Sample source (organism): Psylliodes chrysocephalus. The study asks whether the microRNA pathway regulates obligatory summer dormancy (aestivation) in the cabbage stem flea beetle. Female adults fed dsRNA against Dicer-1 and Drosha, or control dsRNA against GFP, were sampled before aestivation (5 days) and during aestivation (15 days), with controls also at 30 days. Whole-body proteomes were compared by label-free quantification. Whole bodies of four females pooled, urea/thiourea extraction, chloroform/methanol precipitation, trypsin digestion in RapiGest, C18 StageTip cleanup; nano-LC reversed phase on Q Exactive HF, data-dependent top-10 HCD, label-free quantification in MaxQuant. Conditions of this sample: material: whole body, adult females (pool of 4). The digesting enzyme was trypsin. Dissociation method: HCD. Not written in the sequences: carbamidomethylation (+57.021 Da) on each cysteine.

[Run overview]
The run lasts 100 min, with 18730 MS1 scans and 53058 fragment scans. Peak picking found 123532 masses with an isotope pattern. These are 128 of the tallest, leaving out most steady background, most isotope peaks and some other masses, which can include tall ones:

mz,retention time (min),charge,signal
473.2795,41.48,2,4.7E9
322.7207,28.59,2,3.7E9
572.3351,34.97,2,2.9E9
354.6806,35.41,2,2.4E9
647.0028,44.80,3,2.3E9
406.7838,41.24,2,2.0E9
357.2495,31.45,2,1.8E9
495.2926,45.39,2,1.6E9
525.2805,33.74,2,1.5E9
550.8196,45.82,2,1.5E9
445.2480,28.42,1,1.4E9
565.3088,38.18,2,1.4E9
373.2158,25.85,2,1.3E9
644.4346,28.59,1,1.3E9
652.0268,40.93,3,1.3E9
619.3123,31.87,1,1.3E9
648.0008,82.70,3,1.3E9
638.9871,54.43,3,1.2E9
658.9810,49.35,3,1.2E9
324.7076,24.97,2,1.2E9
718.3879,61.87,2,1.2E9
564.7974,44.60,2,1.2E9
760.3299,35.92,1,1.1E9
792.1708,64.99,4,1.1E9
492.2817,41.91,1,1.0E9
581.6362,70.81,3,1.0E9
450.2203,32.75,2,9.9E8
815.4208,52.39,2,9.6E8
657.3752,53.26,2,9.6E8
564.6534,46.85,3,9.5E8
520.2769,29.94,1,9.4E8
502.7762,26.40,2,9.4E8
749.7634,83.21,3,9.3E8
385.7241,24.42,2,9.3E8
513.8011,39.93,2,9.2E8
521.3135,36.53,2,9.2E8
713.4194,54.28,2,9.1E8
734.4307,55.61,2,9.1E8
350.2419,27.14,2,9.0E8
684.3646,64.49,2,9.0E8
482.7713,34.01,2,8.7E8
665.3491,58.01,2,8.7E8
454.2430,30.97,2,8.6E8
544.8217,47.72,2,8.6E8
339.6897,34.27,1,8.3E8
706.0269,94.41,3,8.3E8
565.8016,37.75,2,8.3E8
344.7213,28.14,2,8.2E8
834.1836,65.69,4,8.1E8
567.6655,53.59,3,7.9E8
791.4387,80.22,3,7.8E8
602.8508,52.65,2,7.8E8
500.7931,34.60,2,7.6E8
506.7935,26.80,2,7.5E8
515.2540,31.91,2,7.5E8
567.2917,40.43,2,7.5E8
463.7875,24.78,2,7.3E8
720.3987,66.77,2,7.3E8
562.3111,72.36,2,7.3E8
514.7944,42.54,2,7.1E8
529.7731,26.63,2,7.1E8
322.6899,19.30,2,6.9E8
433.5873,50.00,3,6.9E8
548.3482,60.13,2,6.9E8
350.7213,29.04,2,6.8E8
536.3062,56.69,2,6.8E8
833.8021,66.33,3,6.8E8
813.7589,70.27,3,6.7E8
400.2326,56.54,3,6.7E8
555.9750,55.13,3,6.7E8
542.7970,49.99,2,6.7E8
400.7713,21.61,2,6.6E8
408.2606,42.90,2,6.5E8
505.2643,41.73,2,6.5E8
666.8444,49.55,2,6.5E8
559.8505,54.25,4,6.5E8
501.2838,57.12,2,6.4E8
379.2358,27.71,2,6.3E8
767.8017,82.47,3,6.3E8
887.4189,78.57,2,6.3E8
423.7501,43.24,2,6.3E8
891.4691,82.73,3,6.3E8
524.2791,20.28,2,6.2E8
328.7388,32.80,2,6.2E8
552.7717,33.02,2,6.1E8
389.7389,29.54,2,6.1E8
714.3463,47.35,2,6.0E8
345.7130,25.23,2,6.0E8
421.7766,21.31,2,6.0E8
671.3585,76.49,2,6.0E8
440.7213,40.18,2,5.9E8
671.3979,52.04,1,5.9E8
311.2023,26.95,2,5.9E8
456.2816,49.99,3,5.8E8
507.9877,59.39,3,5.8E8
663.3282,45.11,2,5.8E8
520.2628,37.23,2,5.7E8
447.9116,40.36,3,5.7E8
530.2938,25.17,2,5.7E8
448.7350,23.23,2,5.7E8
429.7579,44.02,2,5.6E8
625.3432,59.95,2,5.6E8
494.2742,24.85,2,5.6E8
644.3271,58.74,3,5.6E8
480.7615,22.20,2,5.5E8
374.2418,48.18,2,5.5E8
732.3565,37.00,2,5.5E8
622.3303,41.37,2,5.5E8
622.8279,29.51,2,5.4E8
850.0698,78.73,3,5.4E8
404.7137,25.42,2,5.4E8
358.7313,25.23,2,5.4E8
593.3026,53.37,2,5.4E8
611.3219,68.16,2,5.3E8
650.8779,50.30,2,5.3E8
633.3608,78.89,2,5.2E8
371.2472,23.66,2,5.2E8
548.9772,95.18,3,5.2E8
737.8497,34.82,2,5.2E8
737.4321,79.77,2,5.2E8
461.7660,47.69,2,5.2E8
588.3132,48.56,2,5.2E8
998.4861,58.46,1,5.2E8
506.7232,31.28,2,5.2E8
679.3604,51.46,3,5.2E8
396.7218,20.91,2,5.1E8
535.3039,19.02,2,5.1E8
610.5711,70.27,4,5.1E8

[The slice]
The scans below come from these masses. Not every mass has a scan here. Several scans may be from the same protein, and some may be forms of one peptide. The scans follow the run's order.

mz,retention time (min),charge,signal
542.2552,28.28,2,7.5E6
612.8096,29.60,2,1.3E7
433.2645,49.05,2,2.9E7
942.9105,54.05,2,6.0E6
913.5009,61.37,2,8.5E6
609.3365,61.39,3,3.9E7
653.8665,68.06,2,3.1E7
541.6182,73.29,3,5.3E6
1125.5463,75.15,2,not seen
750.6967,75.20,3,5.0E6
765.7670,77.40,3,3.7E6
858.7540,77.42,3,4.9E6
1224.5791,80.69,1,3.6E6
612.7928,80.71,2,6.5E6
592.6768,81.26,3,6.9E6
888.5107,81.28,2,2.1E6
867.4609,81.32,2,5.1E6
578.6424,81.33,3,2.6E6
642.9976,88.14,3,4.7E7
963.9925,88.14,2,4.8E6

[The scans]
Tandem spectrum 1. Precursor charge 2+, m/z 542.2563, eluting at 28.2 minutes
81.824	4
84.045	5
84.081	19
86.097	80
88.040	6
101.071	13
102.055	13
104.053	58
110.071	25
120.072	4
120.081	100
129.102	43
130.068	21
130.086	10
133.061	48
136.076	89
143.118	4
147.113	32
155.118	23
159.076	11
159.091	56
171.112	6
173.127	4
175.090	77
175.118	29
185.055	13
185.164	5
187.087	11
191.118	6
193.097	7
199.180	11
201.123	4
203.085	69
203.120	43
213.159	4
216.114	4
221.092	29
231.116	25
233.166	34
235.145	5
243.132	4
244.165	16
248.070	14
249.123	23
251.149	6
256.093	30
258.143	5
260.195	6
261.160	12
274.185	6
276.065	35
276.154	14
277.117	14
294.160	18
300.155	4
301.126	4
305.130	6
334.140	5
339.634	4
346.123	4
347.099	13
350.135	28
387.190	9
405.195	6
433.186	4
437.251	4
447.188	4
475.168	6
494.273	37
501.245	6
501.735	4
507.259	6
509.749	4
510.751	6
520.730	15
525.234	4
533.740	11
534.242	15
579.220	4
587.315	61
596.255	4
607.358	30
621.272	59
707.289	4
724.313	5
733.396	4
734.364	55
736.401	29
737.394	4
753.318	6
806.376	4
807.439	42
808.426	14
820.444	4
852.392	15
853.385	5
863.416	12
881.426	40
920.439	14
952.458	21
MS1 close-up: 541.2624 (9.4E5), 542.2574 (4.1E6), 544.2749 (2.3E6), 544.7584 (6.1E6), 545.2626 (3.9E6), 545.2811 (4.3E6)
Possible peptides:
- DCAELGYVR with an M+1 precursor [0.90]
From: Nuclear protein localization protein 4 homolog (PSYICH_LOCUS10358, A0A9P0GGH8)
Assignments: {"84.05": "E-H2O immonium", "86.10": "L/I immonium", "88.04": "a1", "102.06": "E immonium", "136.08": "Y immonium", "175.12": "y1", "248.07": "a2", "274.19": "y2", "276.07": "b2", "300.16": "internal ELG", "347.10": "b3", "437.25": "y3", "494.27": "y4", "607.36": "y5", "736.40": "y6", "807.44": "y7"}

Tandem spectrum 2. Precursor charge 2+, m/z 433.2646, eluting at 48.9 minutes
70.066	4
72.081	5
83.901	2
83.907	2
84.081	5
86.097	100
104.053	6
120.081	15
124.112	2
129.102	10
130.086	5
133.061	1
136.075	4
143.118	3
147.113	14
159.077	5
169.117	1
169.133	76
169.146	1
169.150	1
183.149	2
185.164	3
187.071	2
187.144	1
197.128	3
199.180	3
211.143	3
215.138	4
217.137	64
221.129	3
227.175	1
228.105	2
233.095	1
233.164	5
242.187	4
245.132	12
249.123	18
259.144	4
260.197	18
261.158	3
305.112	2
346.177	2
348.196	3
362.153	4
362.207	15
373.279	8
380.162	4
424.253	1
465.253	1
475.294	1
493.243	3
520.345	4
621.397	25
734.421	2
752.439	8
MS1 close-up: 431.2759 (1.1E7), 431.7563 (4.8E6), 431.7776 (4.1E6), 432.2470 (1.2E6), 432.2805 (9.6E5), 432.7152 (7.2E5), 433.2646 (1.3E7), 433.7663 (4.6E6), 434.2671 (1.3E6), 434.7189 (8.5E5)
Possible peptides:
- LMTFILK [0.99]
From: Eukaryotic translation initiation factor 5 (PSYICH_LOCUS3989, A0A9P0G539)
Assignments: {"84.08": "K-NH3 immonium", "86.10": "L/I immonium", "104.05": "M immonium", "120.08": "F immonium", "129.10": "y1-H2O", "130.09": "y1-NH3", "147.11": "y1", "199.18": "internal IL-CO", "217.14": "a2", "221.13": "internal TF-CO", "227.18": "internal IL", "233.10": "internal MT", "233.16": "internal FI-CO", "242.19": "y2-H2O", "245.13": "b2", "249.12": "internal TF", "260.20": "y2", "261.16": "internal FI", "346.18": "b3", "362.15": "internal MTF-H2O", "362.21": "internal TFI", "373.28": "y3", "380.16": "internal MTF", "424.25": "precursor-H2O++", "465.25": "a4", "475.29": "internal TFIL", "493.24": "b4", "520.35": "y4", "621.40": "y5", "734.42": "y6-H2O", "752.44": "y6"}

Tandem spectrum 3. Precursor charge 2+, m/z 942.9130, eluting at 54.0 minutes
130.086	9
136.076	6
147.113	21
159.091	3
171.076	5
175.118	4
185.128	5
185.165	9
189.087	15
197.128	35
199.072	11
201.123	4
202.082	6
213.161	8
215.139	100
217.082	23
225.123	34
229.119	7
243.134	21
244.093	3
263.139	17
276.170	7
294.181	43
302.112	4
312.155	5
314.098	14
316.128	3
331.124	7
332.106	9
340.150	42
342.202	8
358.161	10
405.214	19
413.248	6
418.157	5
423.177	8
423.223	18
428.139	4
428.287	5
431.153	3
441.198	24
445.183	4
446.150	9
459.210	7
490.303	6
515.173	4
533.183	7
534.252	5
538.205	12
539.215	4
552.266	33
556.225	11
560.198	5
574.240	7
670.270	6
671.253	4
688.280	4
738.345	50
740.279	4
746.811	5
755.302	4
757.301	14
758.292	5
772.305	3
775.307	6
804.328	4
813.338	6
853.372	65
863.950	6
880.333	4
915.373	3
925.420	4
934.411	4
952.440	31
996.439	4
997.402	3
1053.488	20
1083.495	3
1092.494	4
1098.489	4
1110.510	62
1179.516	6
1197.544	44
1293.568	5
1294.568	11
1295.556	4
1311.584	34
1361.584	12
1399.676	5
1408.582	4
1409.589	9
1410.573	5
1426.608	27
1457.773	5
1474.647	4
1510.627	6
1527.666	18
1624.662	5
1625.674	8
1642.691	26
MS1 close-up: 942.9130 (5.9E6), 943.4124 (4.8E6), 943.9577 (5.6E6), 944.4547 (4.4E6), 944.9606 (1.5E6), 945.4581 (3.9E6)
Possible peptides:
- EIDTDNSGTVDWEEFK [0.99]
From: EF-hand domain-containing protein (PSYICH_LOCUS10773, A0A9P0D503)
Assignments: {"130.09": "y1-NH3", "147.11": "y1", "159.09": "W immonium", "189.09": "internal DT-CO", "199.07": "internal DT-H2O", "201.12": "internal TV", "202.08": "internal NS", "215.14": "a2", "217.08": "internal DT", "225.12": "b2-H2O", "229.12": "internal ID", "243.13": "b2", "276.17": "y2-H2O", "294.18": "y2", "302.11": "internal DW", "314.10": "internal DTD-H2O", "316.13": "internal WE", "331.12": "internal TDN", "332.11": "internal DTD", "340.15": "b3-H2O", "358.16": "b3", "405.21": "y3-H2O", "418.16": "internal TDNS", "423.22": "y3", "431.15": "internal DWE", "441.20": "b4-H2O", "446.15": "internal DTDN", "459.21": "b4", "534.25": "y4-H2O", "552.27": "y4", "556.23": "b5-H2O", "560.20": "internal DWEE", "574.24": "b5", "670.27": "b6-H2O", "671.25": "b6-NH3", "688.28": "b6", "738.35": "y5", "757.30": "b7-H2O", "775.31": "b7", "813.34": "y14-NH3++", "853.37": "y6", "915.37": "b9-H2O", "952.44": "y7", "1053.49": "y8", "1092.49": "y9-H2O", "1110.51": "y9", "1197.54": "y10", "1293.57": "y11-H2O", "1294.57": "y11-NH3", "1311.58": "y11", "1409.59": "y12-NH3", "1426.61": "y12", "1510.63": "y13-NH3", "1527.67": "y13", "1624.66": "y14-H2O", "1625.67": "y14-H2O isotope", "1642.69": "y14"}

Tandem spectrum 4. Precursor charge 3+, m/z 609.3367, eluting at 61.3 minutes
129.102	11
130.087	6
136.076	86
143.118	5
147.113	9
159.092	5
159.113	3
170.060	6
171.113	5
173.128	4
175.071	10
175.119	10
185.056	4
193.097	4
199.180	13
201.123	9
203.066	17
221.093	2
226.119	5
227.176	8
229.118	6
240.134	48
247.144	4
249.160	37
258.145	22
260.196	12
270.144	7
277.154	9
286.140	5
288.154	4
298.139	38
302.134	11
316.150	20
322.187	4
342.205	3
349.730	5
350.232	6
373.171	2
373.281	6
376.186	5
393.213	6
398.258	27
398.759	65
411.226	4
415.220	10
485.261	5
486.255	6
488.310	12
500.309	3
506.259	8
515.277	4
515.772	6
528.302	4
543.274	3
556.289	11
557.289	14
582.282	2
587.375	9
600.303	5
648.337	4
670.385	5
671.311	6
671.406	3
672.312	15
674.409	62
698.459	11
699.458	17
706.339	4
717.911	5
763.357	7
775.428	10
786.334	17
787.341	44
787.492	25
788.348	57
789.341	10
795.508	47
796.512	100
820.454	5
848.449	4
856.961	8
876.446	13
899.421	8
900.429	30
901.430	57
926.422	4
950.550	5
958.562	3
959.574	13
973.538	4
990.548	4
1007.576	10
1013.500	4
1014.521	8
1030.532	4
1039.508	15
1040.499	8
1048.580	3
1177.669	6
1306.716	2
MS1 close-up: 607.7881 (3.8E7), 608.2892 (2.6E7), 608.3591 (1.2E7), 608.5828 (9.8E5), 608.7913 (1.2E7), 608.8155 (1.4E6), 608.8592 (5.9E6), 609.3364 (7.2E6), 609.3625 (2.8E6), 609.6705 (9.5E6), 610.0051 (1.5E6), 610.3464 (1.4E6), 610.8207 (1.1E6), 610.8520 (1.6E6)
Possible peptides:
- LYDKEGLGYISVDLLK [0.99]
From: EF-hand domain-containing protein (PSYICH_LOCUS10773, A0A9P0D503)
Assignments: {"129.10": "y1-H2O", "130.09": "y1-NH3", "136.08": "Y immonium", "147.11": "y1", "249.16": "a2", "260.20": "y2", "277.15": "b2", "302.13": "internal SVD", "342.21": "internal DLL", "373.17": "internal DKE", "373.28": "y3", "415.22": "internal ISVD", "488.31": "y4", "587.38": "y5", "674.41": "y6", "706.34": "b6", "717.91": "y13++", "775.43": "y14++", "787.49": "y7", "848.45": "y15-NH3++", "856.96": "y15++", "876.45": "b8", "950.55": "y8", "990.55": "y9-NH3", "1007.58": "y9", "1039.51": "b9", "1306.72": "y12"}
Probably co-isolated: DSLLDDAYFR [z=2] - y1 175.12, b2 203.07, b3 316.15, y2 322.19, y4 556.29, y5 671.31, y7 899.42

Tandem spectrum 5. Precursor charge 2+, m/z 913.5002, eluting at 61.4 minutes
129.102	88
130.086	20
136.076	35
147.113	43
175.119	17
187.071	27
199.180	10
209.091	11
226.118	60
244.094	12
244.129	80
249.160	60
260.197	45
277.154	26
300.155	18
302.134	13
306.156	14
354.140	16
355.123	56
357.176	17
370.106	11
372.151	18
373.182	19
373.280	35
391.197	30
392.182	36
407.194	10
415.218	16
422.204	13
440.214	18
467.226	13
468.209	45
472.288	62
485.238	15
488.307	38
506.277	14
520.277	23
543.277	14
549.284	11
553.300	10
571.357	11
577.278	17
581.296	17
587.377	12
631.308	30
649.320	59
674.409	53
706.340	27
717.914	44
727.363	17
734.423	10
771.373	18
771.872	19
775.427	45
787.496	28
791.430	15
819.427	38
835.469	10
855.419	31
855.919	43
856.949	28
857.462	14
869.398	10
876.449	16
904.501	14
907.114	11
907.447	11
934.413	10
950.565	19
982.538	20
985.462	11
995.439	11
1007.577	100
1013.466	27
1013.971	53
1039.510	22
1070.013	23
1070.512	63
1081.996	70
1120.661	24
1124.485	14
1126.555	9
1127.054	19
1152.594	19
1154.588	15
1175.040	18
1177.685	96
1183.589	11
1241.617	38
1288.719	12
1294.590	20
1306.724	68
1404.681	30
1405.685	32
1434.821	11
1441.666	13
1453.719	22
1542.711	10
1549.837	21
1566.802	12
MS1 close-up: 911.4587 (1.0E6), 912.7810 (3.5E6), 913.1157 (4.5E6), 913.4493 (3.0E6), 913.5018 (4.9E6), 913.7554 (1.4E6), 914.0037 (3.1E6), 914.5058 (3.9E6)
The same neutral mass as scan 4, at another charge and at about the same time. Shared peaks include scan 4's y4, y5, y6, y7, y9, y12, y13++ and y14++.
Possible peptides:
- LYDKEGLGYISVDLLK [0.99]
From: EF-hand domain-containing protein (PSYICH_LOCUS10773, A0A9P0D503)
Assignments: {"129.10": "y1-H2O", "130.09": "y1-NH3", "136.08": "Y immonium", "147.11": "y1", "187.07": "internal EG", "244.13": "internal DK", "249.16": "a2", "260.20": "y2", "277.15": "b2", "300.16": "internal EGL", "302.13": "internal SVD", "357.18": "internal EGLG", "373.28": "y3", "391.20": "internal GLGY", "392.18": "b3", "407.19": "internal YDK", "415.22": "internal ISVD", "488.31": "y4", "520.28": "b4", "587.38": "y5", "631.31": "b5-H2O", "649.32": "b5", "674.41": "y6", "706.34": "b6", "717.91": "y13++", "727.36": "b13++", "775.43": "y14++", "787.50": "y7", "791.43": "a7", "819.43": "b7", "876.45": "b8", "904.50": "precursor-H2O++", "1007.58": "y9", "1039.51": "b9", "1120.66": "y10", "1152.59": "b10", "1177.69": "y11", "1288.72": "y12-H2O", "1306.72": "y12", "1434.82": "y13", "1453.72": "b13", "1549.84": "y14", "1566.80": "b14"}
Probably co-isolated: QGGELILGGSDPAHYSGDFTYVPVTR [z=3] - y1 175.12, b4 372.15, y4 472.29, b5 485.24, y5 571.36, y6 734.42, y7 835.47, y8 982.54, y10 1154.59, y11 1241.62, y12 1404.68

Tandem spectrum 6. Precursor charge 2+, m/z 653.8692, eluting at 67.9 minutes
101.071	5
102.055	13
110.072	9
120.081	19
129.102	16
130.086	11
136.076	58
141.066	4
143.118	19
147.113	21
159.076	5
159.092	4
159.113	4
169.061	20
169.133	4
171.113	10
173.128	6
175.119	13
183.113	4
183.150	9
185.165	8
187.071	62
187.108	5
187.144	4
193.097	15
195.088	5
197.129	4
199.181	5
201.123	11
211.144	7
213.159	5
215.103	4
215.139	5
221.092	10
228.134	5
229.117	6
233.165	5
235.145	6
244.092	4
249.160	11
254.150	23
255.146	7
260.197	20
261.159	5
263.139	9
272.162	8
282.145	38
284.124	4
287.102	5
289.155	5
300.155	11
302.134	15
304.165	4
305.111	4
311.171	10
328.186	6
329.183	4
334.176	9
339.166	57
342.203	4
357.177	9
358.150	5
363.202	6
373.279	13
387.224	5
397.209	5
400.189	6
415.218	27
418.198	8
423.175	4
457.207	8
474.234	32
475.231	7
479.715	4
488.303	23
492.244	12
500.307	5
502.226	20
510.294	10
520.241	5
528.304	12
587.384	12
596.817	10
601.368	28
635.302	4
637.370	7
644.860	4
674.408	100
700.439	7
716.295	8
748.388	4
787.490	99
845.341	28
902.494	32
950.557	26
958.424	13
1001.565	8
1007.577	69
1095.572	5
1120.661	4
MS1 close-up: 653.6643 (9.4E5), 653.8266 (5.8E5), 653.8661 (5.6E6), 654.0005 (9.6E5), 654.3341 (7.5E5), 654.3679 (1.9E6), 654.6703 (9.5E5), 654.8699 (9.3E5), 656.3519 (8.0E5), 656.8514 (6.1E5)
Against scan 5, the neutral mass is about 519.26 Da lighter. The peaks in common include scan 5's y1, y2, y3, y4, y6, y7, y9 and y10. Moved by the same mass: that scan's b6 to 187.07 (b2 here), b9 to 520.24 (b5 here).
Possible peptides:
- EGLGYISVDLLK [0.99]
From: EF-hand domain-containing protein (PSYICH_LOCUS10773, A0A9P0D503)
Assignments: {"102.06": "a1", "129.10": "y1-H2O", "130.09": "y1-NH3", "136.08": "Y immonium", "143.12": "internal GL-CO", "147.11": "y1", "159.08": "a2", "159.11": "internal SV-CO", "169.06": "b2-H2O", "171.11": "internal GL", "173.13": "internal IS-CO", "183.11": "internal IS-H2O", "187.07": "b2", "187.11": "internal SV", "193.10": "internal GY-CO", "201.12": "internal IS", "215.10": "internal VD", "221.09": "internal GY", "228.13": "internal GLG", "229.12": "internal DL", "260.20": "y2", "272.16": "a3", "282.15": "b3-H2O", "284.12": "internal SVD-H2O", "300.16": "b3", "302.13": "internal SVD", "328.19": "internal VDL", "329.18": "a4", "334.18": "internal LGY", "339.17": "b4-H2O", "342.20": "internal DLL", "357.18": "b4", "373.28": "y3", "415.22": "internal ISVD", "488.30": "y4", "492.24": "a5", "502.23": "b5-H2O", "520.24": "b5", "644.86": "precursor-H2O++", "674.41": "y6", "787.49": "y7", "950.56": "y8", "1007.58": "y9", "1120.66": "y10"}
Probably co-isolated: GHYTEGAELVDSVLDVVR [z=3] - y1 175.12, b2 195.09, b3 358.15, y5 601.37, y6 700.44, b7 716.30, b8 845.34, y8 902.49, b9 958.42, y9 1001.57

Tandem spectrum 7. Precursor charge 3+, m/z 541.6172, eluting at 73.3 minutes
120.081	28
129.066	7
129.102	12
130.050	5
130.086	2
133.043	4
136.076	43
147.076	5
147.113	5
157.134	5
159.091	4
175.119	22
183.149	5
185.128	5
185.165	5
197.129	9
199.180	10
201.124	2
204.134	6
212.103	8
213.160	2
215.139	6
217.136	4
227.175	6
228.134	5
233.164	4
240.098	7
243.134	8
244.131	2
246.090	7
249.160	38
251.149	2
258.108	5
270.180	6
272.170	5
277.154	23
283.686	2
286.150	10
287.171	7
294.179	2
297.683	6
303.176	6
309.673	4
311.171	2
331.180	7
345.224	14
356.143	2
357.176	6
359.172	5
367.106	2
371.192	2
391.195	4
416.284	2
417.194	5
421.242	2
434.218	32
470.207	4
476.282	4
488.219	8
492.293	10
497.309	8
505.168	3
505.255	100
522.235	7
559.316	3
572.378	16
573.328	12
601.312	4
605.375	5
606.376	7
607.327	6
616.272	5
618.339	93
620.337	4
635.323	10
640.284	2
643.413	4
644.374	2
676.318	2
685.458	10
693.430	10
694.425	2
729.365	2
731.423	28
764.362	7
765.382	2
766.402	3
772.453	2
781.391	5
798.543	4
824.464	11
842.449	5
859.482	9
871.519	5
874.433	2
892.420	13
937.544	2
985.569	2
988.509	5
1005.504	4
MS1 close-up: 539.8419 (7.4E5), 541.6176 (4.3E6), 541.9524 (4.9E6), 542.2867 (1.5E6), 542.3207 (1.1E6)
Possible peptides:
- YLMGGLEQIIAMQR [0.99]
From: Eukaryotic translation initiation factor 5 (PSYICH_LOCUS3989, A0A9P0G539)
Assignments: {"136.08": "Y immonium", "157.13": "internal IA-CO", "175.12": "y1", "185.13": "internal IA", "199.18": "internal II-CO", "215.14": "internal LE-CO", "227.18": "internal II", "228.13": "internal GGL", "240.10": "internal EQ-H2O", "243.13": "internal LE", "246.09": "internal MGG", "249.16": "a2", "258.11": "internal EQ", "277.15": "b2", "286.15": "y2-NH3", "303.18": "y2", "309.67": "y5++", "357.18": "internal GGLE", "359.17": "internal LMGG", "371.19": "internal LEQ", "417.19": "y3-NH3", "434.22": "y3", "505.26": "y4", "522.24": "b5", "601.31": "y5-NH3", "607.33": "a6", "618.34": "y5", "635.32": "b6", "731.42": "y6", "764.36": "b7", "842.45": "y7-NH3", "859.48": "y7", "892.42": "b8", "1005.50": "b9"}

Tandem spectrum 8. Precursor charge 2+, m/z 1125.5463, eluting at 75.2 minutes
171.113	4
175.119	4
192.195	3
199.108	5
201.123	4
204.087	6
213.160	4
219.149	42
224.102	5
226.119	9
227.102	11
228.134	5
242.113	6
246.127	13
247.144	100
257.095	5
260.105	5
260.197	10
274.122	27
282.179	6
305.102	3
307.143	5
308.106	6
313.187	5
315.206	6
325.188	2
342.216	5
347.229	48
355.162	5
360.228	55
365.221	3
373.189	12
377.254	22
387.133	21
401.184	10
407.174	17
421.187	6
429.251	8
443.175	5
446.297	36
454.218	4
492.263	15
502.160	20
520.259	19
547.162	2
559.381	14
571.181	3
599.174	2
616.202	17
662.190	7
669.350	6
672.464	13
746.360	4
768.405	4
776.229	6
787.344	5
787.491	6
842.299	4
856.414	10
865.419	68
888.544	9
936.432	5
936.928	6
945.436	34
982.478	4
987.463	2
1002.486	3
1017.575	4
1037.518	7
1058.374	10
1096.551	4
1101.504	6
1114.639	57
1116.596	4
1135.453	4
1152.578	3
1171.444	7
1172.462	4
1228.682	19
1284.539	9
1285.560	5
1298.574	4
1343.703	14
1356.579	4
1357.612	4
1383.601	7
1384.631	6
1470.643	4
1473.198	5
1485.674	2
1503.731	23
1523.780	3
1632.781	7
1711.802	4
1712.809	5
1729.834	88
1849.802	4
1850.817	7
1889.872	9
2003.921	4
Possible peptides:
- FVLCPECDNPETDLIVSLK with an M+1 precursor [0.99]
From: Eukaryotic translation initiation factor 5 (PSYICH_LOCUS3989, A0A9P0G539)
Assignments: {"199.11": "internal PE-CO", "201.12": "internal SL", "213.16": "internal VL", "219.15": "a2", "227.10": "internal PE", "246.13": "internal LC-CO", "247.14": "b2", "260.20": "y2", "274.12": "internal LC", "342.22": "b3-H2O", "347.23": "y3", "360.23": "b3", "373.19": "internal VLC", "387.13": "internal CPE", "443.18": "internal PETD", "446.30": "y4", "492.26": "a4", "502.16": "internal PECD", "520.26": "b4", "547.16": "internal CPEC", "559.38": "y5", "616.20": "internal PECDN", "669.35": "internal PETDLI", "672.46": "y6", "746.36": "b6", "787.49": "y7", "856.41": "y15-H2O++", "865.42": "y15++", "888.54": "y8", "936.43": "y16-H2O++", "936.93": "y16-NH3++", "945.44": "y16++", "1017.58": "y9", "1114.64": "y10", "1135.45": "b9", "1228.68": "y11", "1343.70": "y12", "1503.73": "y13", "1632.78": "y14", "1712.81": "y15-NH3", "1729.83": "y15", "1889.87": "y16"}

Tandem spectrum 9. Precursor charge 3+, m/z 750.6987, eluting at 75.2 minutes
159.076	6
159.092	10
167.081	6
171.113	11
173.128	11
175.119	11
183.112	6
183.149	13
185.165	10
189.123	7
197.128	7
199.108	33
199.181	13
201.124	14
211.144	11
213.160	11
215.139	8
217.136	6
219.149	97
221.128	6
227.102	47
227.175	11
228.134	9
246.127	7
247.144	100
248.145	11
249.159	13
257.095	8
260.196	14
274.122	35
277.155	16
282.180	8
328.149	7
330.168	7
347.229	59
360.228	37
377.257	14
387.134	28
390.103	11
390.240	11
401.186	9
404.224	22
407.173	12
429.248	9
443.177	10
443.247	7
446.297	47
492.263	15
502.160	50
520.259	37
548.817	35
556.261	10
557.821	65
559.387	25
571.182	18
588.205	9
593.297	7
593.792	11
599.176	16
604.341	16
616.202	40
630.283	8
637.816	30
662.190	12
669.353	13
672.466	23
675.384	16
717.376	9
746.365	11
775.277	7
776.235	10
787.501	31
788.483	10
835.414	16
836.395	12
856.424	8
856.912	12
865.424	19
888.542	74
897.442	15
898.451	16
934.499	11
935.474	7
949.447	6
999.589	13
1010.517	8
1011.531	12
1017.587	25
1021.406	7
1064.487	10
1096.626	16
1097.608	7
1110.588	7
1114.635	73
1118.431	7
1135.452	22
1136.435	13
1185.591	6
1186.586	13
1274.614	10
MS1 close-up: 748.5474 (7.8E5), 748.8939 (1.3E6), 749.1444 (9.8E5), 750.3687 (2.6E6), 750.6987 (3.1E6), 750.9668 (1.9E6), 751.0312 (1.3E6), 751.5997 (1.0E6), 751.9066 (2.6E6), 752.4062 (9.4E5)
Possible peptides:
- FVLCPECDNPETDLIVSLK with an M+1 precursor [0.99]
From: Eukaryotic translation initiation factor 5 (PSYICH_LOCUS3989, A0A9P0G539)
Assignments: {"173.13": "internal SL-CO", "183.11": "internal SL-H2O", "185.17": "internal VL-CO", "199.11": "internal PE-CO", "199.18": "internal LI-CO", "201.12": "internal SL", "213.16": "internal VL", "215.14": "y4-NH3++", "219.15": "a2", "227.10": "internal PE", "227.18": "internal LI", "246.13": "internal LC-CO", "247.14": "b2", "260.20": "y2", "274.12": "internal LC", "328.15": "internal PET", "330.17": "internal TDL", "347.23": "y3", "360.23": "b3", "387.13": "internal CPE", "443.18": "internal PETD", "443.25": "internal TDLI", "446.30": "y4", "492.26": "a4", "502.16": "internal PECD", "520.26": "b4", "548.82": "y10-H2O++", "556.26": "internal PETDL", "557.82": "y10++", "559.39": "y5", "616.20": "internal PECDN", "672.47": "y6", "787.50": "y7", "856.42": "y15-H2O++", "856.91": "y15-NH3++", "865.42": "y15++", "888.54": "y8", "1017.59": "y9", "1021.41": "b8", "1096.63": "y10-H2O", "1097.61": "y10-NH3", "1114.64": "y10", "1118.43": "b9-NH3", "1135.45": "b9"}

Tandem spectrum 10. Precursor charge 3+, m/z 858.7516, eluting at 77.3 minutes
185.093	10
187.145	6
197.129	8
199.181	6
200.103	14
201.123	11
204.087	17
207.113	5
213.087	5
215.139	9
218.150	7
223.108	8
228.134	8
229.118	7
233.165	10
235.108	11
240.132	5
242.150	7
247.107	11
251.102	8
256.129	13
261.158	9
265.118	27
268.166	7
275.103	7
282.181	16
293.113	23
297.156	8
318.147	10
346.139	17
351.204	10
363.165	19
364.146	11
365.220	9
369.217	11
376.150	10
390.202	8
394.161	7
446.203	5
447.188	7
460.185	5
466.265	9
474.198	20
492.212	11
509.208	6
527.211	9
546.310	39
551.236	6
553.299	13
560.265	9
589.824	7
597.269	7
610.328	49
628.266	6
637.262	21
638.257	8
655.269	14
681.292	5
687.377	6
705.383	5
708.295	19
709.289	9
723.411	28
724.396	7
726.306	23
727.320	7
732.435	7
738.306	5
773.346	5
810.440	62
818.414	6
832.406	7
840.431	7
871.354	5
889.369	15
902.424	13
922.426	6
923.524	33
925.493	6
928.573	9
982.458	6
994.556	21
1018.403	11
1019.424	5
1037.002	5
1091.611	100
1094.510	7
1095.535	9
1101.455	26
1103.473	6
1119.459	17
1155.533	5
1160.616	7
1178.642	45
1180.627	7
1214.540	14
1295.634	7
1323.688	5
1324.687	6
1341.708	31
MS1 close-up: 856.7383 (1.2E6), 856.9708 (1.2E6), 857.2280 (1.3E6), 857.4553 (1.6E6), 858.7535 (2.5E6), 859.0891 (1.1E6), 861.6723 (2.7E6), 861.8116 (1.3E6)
Possible peptides: no peptide assigned

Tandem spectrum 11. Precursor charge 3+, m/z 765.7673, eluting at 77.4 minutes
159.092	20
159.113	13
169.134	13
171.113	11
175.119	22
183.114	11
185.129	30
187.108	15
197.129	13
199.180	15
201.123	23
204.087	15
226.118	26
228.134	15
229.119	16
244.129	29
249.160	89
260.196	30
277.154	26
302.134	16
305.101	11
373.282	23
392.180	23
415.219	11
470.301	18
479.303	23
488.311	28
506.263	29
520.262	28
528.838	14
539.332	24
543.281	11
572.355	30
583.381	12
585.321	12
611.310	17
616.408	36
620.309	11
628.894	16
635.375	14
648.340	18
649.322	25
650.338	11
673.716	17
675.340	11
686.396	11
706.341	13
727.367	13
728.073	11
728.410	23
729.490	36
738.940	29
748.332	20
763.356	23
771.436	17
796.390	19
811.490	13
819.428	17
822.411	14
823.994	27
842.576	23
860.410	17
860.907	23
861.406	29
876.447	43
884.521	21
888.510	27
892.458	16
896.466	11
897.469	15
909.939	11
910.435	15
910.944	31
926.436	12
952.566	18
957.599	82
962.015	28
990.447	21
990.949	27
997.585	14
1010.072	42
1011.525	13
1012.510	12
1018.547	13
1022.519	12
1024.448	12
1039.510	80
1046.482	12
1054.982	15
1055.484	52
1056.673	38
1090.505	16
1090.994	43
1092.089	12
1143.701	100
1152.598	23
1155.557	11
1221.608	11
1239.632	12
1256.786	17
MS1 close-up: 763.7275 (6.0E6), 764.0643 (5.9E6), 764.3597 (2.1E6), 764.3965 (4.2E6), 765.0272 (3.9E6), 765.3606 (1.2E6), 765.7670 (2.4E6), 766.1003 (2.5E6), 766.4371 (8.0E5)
Compared with scan 4, this peptide measures about 469.29 Da heavier. The peaks in common include scan 4's b2, b6, b8, b9, y2, y3 and y4. Shifted by that mass, divided by the ion's charge: that scan's y1 to 616.41 (y5 here), y5 to 1056.67 (y9 here), y6 to 1143.70 (y10 here), y7 to 1256.79 (y11 here), y13++ to 952.57 (y17++ here).
Possible peptides:
- LYDKEGLGYISVDLLKDILK [0.99]
From: EF-hand domain-containing protein (PSYICH_LOCUS10773, A0A9P0D503)
Assignments: {"159.11": "internal SV-CO", "171.11": "internal GL", "183.11": "internal IS-H2O", "187.11": "internal SV", "201.12": "internal IS", "228.13": "internal GLG", "229.12": "internal DL", "244.13": "internal DK", "249.16": "a2", "260.20": "y2", "277.15": "b2", "302.13": "internal SVD", "373.28": "y3", "392.18": "b3", "415.22": "internal ISVD", "470.30": "y4-H2O", "479.30": "y8++", "488.31": "y4", "520.26": "b9++", "528.84": "y9++", "572.36": "y10++", "611.31": "b11-H2O++", "616.41": "y5", "620.31": "b11++", "628.89": "y11++", "635.38": "y17+++", "649.32": "b5", "673.72": "y18+++", "706.34": "b6", "727.37": "b13++", "728.07": "y19+++", "728.41": "y19+++ isotope", "729.49": "y6", "738.94": "y13++", "819.43": "b7", "823.99": "y15++", "842.58": "y7", "876.45": "b8", "888.51": "y16++", "952.57": "y17++", "957.60": "y8", "962.02": "b17++", "1010.07": "y18++", "1018.55": "b18++", "1039.51": "b9", "1056.67": "y9", "1143.70": "y10", "1152.60": "b10", "1221.61": "b11-H2O", "1239.63": "b11", "1256.79": "y11"}

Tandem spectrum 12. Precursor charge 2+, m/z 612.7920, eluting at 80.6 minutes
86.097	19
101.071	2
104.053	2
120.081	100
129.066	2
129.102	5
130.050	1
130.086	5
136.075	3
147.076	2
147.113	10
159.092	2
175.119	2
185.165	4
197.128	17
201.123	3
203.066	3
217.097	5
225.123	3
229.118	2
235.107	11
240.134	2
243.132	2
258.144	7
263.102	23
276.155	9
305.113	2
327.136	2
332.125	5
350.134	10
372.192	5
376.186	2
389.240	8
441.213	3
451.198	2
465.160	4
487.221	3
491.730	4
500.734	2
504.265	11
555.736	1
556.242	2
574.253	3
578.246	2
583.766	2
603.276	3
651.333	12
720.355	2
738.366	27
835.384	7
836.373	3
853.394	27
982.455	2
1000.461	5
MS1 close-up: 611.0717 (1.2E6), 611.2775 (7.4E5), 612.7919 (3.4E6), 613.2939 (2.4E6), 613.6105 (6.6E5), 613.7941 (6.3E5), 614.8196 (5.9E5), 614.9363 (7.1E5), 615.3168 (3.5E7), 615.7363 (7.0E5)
Possible peptides:
- [Gln->pyro-Glu]-QIFDSFDLEK [0.99]
From: EF-hand domain-containing protein (PSYICH_LOCUS10773, A0A9P0D503)
Assignments: {"86.10": "L/I immonium", "101.07": "Q immonium", "120.08": "F immonium", "129.10": "y1-H2O", "130.09": "y1-NH3", "147.11": "y1", "197.13": "a2", "201.12": "internal DL-CO", "203.07": "internal DS", "217.10": "internal SF-H2O", "225.12": "b2", "229.12": "internal DL", "235.11": "internal SF", "243.13": "internal LE", "258.14": "y2-H2O", "263.10": "internal FD", "276.16": "y2", "332.13": "internal FDS-H2O", "350.13": "internal FDS", "372.19": "b3", "376.19": "internal IFD", "389.24": "y3", "465.16": "internal DSFD", "487.22": "b4", "491.73": "y8-H2O++", "500.73": "y8++", "504.27": "y4", "556.24": "b5-H2O", "574.25": "b5", "651.33": "y5", "720.36": "y6-H2O", "738.37": "y6", "835.38": "y7-H2O", "836.37": "y7-NH3", "853.39": "y7", "982.46": "y8-H2O", "1000.46": "y8"}

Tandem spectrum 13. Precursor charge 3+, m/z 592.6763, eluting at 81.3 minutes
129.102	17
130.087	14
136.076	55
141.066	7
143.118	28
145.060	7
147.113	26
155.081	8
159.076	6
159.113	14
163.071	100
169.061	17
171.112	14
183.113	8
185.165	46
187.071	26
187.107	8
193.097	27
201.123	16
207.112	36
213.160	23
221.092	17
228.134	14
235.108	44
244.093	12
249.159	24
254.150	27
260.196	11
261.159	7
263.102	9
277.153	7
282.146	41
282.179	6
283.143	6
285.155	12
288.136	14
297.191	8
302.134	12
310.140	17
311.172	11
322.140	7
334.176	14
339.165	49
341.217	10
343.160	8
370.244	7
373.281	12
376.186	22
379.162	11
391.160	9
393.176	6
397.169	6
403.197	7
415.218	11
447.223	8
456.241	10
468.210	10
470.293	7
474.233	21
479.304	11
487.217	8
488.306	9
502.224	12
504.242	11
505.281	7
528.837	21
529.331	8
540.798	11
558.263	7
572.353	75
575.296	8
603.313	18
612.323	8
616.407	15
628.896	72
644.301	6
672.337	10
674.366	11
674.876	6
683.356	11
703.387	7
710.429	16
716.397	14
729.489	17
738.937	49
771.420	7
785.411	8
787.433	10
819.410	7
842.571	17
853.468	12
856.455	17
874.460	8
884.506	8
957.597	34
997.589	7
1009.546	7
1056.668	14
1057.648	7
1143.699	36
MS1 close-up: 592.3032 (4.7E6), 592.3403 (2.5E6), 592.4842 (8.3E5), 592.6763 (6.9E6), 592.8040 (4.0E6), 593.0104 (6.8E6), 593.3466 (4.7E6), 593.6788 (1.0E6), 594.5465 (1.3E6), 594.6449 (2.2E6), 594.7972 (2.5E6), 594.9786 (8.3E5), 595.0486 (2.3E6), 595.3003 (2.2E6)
Against scan 6, the neutral mass is about 469.28 Da heavier. Shared peaks include scan 6's b2, y1, y2, y3 and y4. Moved by the same mass: that scan's y6 to 1143.70 (y10 here).
Possible peptides:
- EGLGYISVDLLKDILK [0.99]
From: EF-hand domain-containing protein (PSYICH_LOCUS10773, A0A9P0D503)
Assignments: {"129.10": "y1-H2O", "130.09": "y1-NH3", "136.08": "Y immonium", "147.11": "y1", "159.08": "a2", "169.06": "b2-H2O", "187.07": "b2", "228.13": "internal GLG", "260.20": "y2", "282.15": "b3-H2O", "302.13": "internal SVD", "334.18": "internal LGY", "339.17": "b4-H2O", "373.28": "y3", "415.22": "internal ISVD", "470.29": "y4-H2O", "479.30": "y8++", "488.31": "y4", "502.22": "b5-H2O", "528.84": "y9++", "572.35": "y10++", "616.41": "y5", "628.90": "y11++", "710.43": "y12++", "729.49": "y6", "738.94": "y13++", "842.57": "y7", "957.60": "y8", "1056.67": "y9", "1143.70": "y10"}
Probably co-isolated: LVQDFLASFSG [z=2] - y2 163.07, b2 213.16, y3 310.14, b3 341.22, y4 397.17, y5 468.21, b5 603.31, b6 716.40, b7 787.43

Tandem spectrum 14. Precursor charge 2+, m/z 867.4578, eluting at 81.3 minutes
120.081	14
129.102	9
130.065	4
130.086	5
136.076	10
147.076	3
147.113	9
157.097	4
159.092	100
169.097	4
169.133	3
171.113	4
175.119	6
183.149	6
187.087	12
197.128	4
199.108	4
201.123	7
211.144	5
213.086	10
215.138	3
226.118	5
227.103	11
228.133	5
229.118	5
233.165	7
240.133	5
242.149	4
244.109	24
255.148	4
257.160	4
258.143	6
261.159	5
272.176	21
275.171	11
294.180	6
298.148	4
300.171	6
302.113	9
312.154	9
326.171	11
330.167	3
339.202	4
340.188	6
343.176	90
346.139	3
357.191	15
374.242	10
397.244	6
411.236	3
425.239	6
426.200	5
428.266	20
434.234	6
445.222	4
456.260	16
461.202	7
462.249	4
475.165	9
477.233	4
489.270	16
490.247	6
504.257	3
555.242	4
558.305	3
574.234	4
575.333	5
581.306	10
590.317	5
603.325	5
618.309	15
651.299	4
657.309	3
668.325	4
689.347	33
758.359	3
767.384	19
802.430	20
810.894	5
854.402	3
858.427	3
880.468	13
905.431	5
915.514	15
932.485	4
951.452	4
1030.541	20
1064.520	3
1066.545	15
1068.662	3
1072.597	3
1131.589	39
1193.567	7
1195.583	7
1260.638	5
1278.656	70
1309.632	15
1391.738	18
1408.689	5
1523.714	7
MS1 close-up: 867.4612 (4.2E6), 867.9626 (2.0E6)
Possible peptides:
- VGWIFTDLLAEDVQK [0.99]
From: Nuclear protein localization protein 4 homolog (PSYICH_LOCUS10358, A0A9P0GGH8)
Assignments: {"120.08": "F immonium", "129.10": "a2", "130.09": "y1-NH3", "147.11": "y1", "157.10": "b2", "159.09": "W immonium", "201.12": "internal DL-CO", "228.13": "internal VQ", "229.12": "internal DL", "233.17": "internal IF-CO", "244.11": "internal GW", "257.16": "y2-H2O", "258.14": "y2-NH3", "261.16": "internal IF", "272.18": "internal WI-CO", "275.17": "y2", "300.17": "internal WI", "312.15": "internal TDL-H2O", "330.17": "internal TDL", "343.18": "b3", "357.19": "internal GWI", "374.24": "y3", "428.27": "a4", "456.26": "b4", "477.23": "internal IFTD", "489.27": "y4", "504.26": "internal GWIF", "575.33": "a5", "603.33": "b5", "618.31": "y5", "689.35": "y6", "802.43": "y7", "915.51": "y8", "932.49": "b8", "1030.54": "y9", "1131.59": "y10", "1260.64": "y11-H2O", "1278.66": "y11", "1391.74": "y12"}

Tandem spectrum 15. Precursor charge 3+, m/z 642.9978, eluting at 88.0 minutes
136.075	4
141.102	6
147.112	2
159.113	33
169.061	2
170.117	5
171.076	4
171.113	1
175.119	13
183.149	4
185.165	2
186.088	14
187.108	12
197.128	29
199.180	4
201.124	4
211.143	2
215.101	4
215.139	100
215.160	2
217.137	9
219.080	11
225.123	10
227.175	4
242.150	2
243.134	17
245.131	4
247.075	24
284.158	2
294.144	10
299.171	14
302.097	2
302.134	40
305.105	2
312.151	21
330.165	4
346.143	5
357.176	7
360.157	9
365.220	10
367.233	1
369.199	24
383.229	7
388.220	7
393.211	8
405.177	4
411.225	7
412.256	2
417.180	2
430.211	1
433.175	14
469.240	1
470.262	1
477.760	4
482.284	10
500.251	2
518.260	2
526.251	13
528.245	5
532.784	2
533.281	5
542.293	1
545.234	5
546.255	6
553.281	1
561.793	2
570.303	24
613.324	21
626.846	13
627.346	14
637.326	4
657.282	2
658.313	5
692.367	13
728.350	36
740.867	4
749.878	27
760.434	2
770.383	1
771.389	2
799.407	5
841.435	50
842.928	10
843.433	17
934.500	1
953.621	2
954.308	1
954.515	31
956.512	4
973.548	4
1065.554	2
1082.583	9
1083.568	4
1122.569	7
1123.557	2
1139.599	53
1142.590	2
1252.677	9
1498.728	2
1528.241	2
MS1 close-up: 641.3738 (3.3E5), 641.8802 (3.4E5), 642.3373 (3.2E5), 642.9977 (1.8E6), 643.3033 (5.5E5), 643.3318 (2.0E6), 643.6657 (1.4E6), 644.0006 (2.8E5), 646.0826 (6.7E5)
Possible peptides:
- EISVDMIGQILDMLGHR [0.99]
From: EF-hand domain-containing protein (PSYICH_LOCUS10773, A0A9P0D503)
Assignments: {"159.11": "internal SV-CO", "171.11": "internal IG", "175.12": "y1", "186.09": "internal GQ", "187.11": "internal SV", "199.18": "internal IL-CO", "201.12": "internal IS", "215.10": "internal VD", "215.14": "a2", "217.14": "internal MI-CO", "219.08": "internal DM-CO", "225.12": "b2-H2O", "227.18": "internal IL", "242.15": "internal QI", "243.13": "b2", "245.13": "internal MI", "247.08": "internal DM", "299.17": "internal IGQ", "302.13": "internal SVD", "330.17": "b3", "346.14": "internal VDM", "360.16": "internal DMI", "369.20": "y3", "411.23": "b4-H2O", "412.26": "internal IGQI", "417.18": "internal DMIG", "430.21": "internal MIGQ", "433.18": "internal SVDM", "470.26": "internal QILD", "477.76": "y8++", "482.28": "y4", "526.25": "b5-H2O", "532.78": "y9-H2O++", "533.28": "y9-NH3++", "561.79": "y10-NH3++", "570.30": "y10++", "613.32": "y5", "626.85": "y11++", "627.35": "y11++ isotope", "637.33": "precursor-NH3+++", "692.37": "y12++", "728.35": "y6", "740.87": "y13-H2O++", "749.88": "y13++", "799.41": "y14++", "841.44": "y7", "842.93": "y15++", "843.43": "y15++ isotope", "954.52": "y8", "1065.55": "y9-NH3", "1082.58": "y9", "1122.57": "y10-NH3", "1139.60": "y10", "1252.68": "y11"}

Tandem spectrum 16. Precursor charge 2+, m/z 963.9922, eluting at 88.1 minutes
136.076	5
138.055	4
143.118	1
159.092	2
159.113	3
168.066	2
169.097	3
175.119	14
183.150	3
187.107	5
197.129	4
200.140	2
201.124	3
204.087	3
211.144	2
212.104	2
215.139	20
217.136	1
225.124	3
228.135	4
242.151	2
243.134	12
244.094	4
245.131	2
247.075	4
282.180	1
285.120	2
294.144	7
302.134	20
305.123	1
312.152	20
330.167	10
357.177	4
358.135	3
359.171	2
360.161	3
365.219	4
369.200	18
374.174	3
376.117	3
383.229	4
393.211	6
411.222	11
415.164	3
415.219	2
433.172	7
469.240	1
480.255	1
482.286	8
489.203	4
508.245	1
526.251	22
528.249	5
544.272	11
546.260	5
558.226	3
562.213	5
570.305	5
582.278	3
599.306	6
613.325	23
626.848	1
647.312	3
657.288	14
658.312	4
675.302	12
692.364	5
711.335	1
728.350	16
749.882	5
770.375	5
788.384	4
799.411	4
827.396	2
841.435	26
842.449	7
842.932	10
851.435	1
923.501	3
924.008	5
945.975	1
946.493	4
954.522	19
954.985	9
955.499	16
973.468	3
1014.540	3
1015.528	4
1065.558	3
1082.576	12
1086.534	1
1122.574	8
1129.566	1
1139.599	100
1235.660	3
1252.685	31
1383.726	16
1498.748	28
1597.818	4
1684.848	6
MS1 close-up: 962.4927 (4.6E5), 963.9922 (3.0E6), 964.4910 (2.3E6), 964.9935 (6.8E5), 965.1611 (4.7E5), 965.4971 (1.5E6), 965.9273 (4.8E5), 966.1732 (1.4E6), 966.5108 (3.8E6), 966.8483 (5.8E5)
Same neutral mass as scan 15, at another charge and at about the same time. The peaks in common include scan 15's y10, y10++, y11, y11++, y12++, y13++, y14++ and y15++.
Possible peptides:
- EISVDMIGQILDMLGHR [0.99]
From: EF-hand domain-containing protein (PSYICH_LOCUS10773, A0A9P0D503)
Assignments: {"159.11": "internal SV-CO", "169.10": "internal SV-H2O", "175.12": "y1", "187.11": "internal SV", "201.12": "internal IS", "215.14": "a2", "217.14": "internal MI-CO", "225.12": "b2-H2O", "242.15": "internal QI", "243.13": "b2", "245.13": "internal MI", "247.08": "internal DM", "302.13": "internal SVD", "312.15": "b3-H2O", "330.17": "b3", "360.16": "internal DMI", "369.20": "y3", "411.22": "b4-H2O", "415.22": "internal ISVD", "433.17": "internal SVDM", "482.29": "y4", "526.25": "b5-H2O", "570.31": "y10++", "613.33": "y5", "626.85": "y11++", "657.29": "b6-H2O", "675.30": "b6", "692.36": "y12++", "728.35": "y6", "749.88": "y13++", "770.38": "b7-H2O", "788.38": "b7", "799.41": "y14++", "827.40": "b8-H2O", "841.44": "y7", "842.93": "y15++", "954.52": "y8", "954.99": "precursor-H2O++", "973.47": "b9", "1065.56": "y9-NH3", "1082.58": "y9", "1122.57": "y10-NH3", "1139.60": "y10", "1235.66": "y11-NH3", "1252.69": "y11", "1383.73": "y12", "1498.75": "y13", "1597.82": "y14", "1684.85": "y15"}

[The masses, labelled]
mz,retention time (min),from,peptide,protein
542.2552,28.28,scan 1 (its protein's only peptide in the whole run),DCAELGYVR with an M+1 precursor,Nuclear protein localization protein 4 homolog (A0A9P0GGH8) (rests on one peptide)
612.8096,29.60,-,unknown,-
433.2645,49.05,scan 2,LMTFILK,Eukaryotic translation initiation factor 5 (A0A9P0G539)
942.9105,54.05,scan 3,EIDTDNSGTVDWEEFK,EF-hand domain-containing protein (A0A9P0D503)
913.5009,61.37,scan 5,LYDKEGLGYISVDLLK,EF-hand domain-containing protein (A0A9P0D503)
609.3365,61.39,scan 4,LYDKEGLGYISVDLLK,EF-hand domain-containing protein (A0A9P0D503)
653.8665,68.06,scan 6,EGLGYISVDLLK,EF-hand domain-containing protein (A0A9P0D503)
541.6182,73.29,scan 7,YLMGGLEQIIAMQR,Eukaryotic translation initiation factor 5 (A0A9P0G539)
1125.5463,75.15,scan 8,FVLCPECDNPETDLIVSLK with an M+1 precursor,Eukaryotic translation initiation factor 5 (A0A9P0G539)
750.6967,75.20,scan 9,FVLCPECDNPETDLIVSLK with an M+1 precursor,Eukaryotic translation initiation factor 5 (A0A9P0G539)
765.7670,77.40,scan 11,LYDKEGLGYISVDLLKDILK,EF-hand domain-containing protein (A0A9P0D503)
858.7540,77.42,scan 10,unknown,-
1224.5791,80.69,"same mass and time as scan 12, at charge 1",[Gln->pyro-Glu]-QIFDSFDLEK,EF-hand domain-containing protein (A0A9P0D503)
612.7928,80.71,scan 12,[Gln->pyro-Glu]-QIFDSFDLEK,EF-hand domain-containing protein (A0A9P0D503)
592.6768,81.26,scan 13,EGLGYISVDLLKDILK,EF-hand domain-containing protein (A0A9P0D503)
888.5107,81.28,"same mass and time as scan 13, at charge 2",EGLGYISVDLLKDILK,EF-hand domain-containing protein (A0A9P0D503)
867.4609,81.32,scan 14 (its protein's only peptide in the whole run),VGWIFTDLLAEDVQK,Nuclear protein localization protein 4 homolog (A0A9P0GGH8) (rests on one peptide)
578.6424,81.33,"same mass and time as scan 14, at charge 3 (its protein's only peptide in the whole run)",VGWIFTDLLAEDVQK,Nuclear protein localization protein 4 homolog (A0A9P0GGH8) (rests on one peptide)
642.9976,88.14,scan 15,EISVDMIGQILDMLGHR,EF-hand domain-containing protein (A0A9P0D503)
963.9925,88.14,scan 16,EISVDMIGQILDMLGHR,EF-hand domain-containing protein (A0A9P0D503)

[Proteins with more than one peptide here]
- Scans 1 and 14: 2 peptides of Nuclear protein localization protein 4 homolog (PSYICH_LOCUS10358, A0A9P0GGH8). These scans cover residues 325-339 and 422-430 of its 633 residues.
- Scans 2, 7, 8 and 9: 3 peptides of Eukaryotic translation initiation factor 5 (PSYICH_LOCUS3989, A0A9P0G539). These scans cover residues 96-114, 137-143 and 317-330 of its 442 residues.
- Scans 3, 4, 5, 6, 11, 12, 13, 15 and 16: 7 peptides of EF-hand domain-containing protein (PSYICH_LOCUS10773, A0A9P0D503). These scans cover residues 29-38, 41-57, 111-130 and 147-162 of its 167 residues.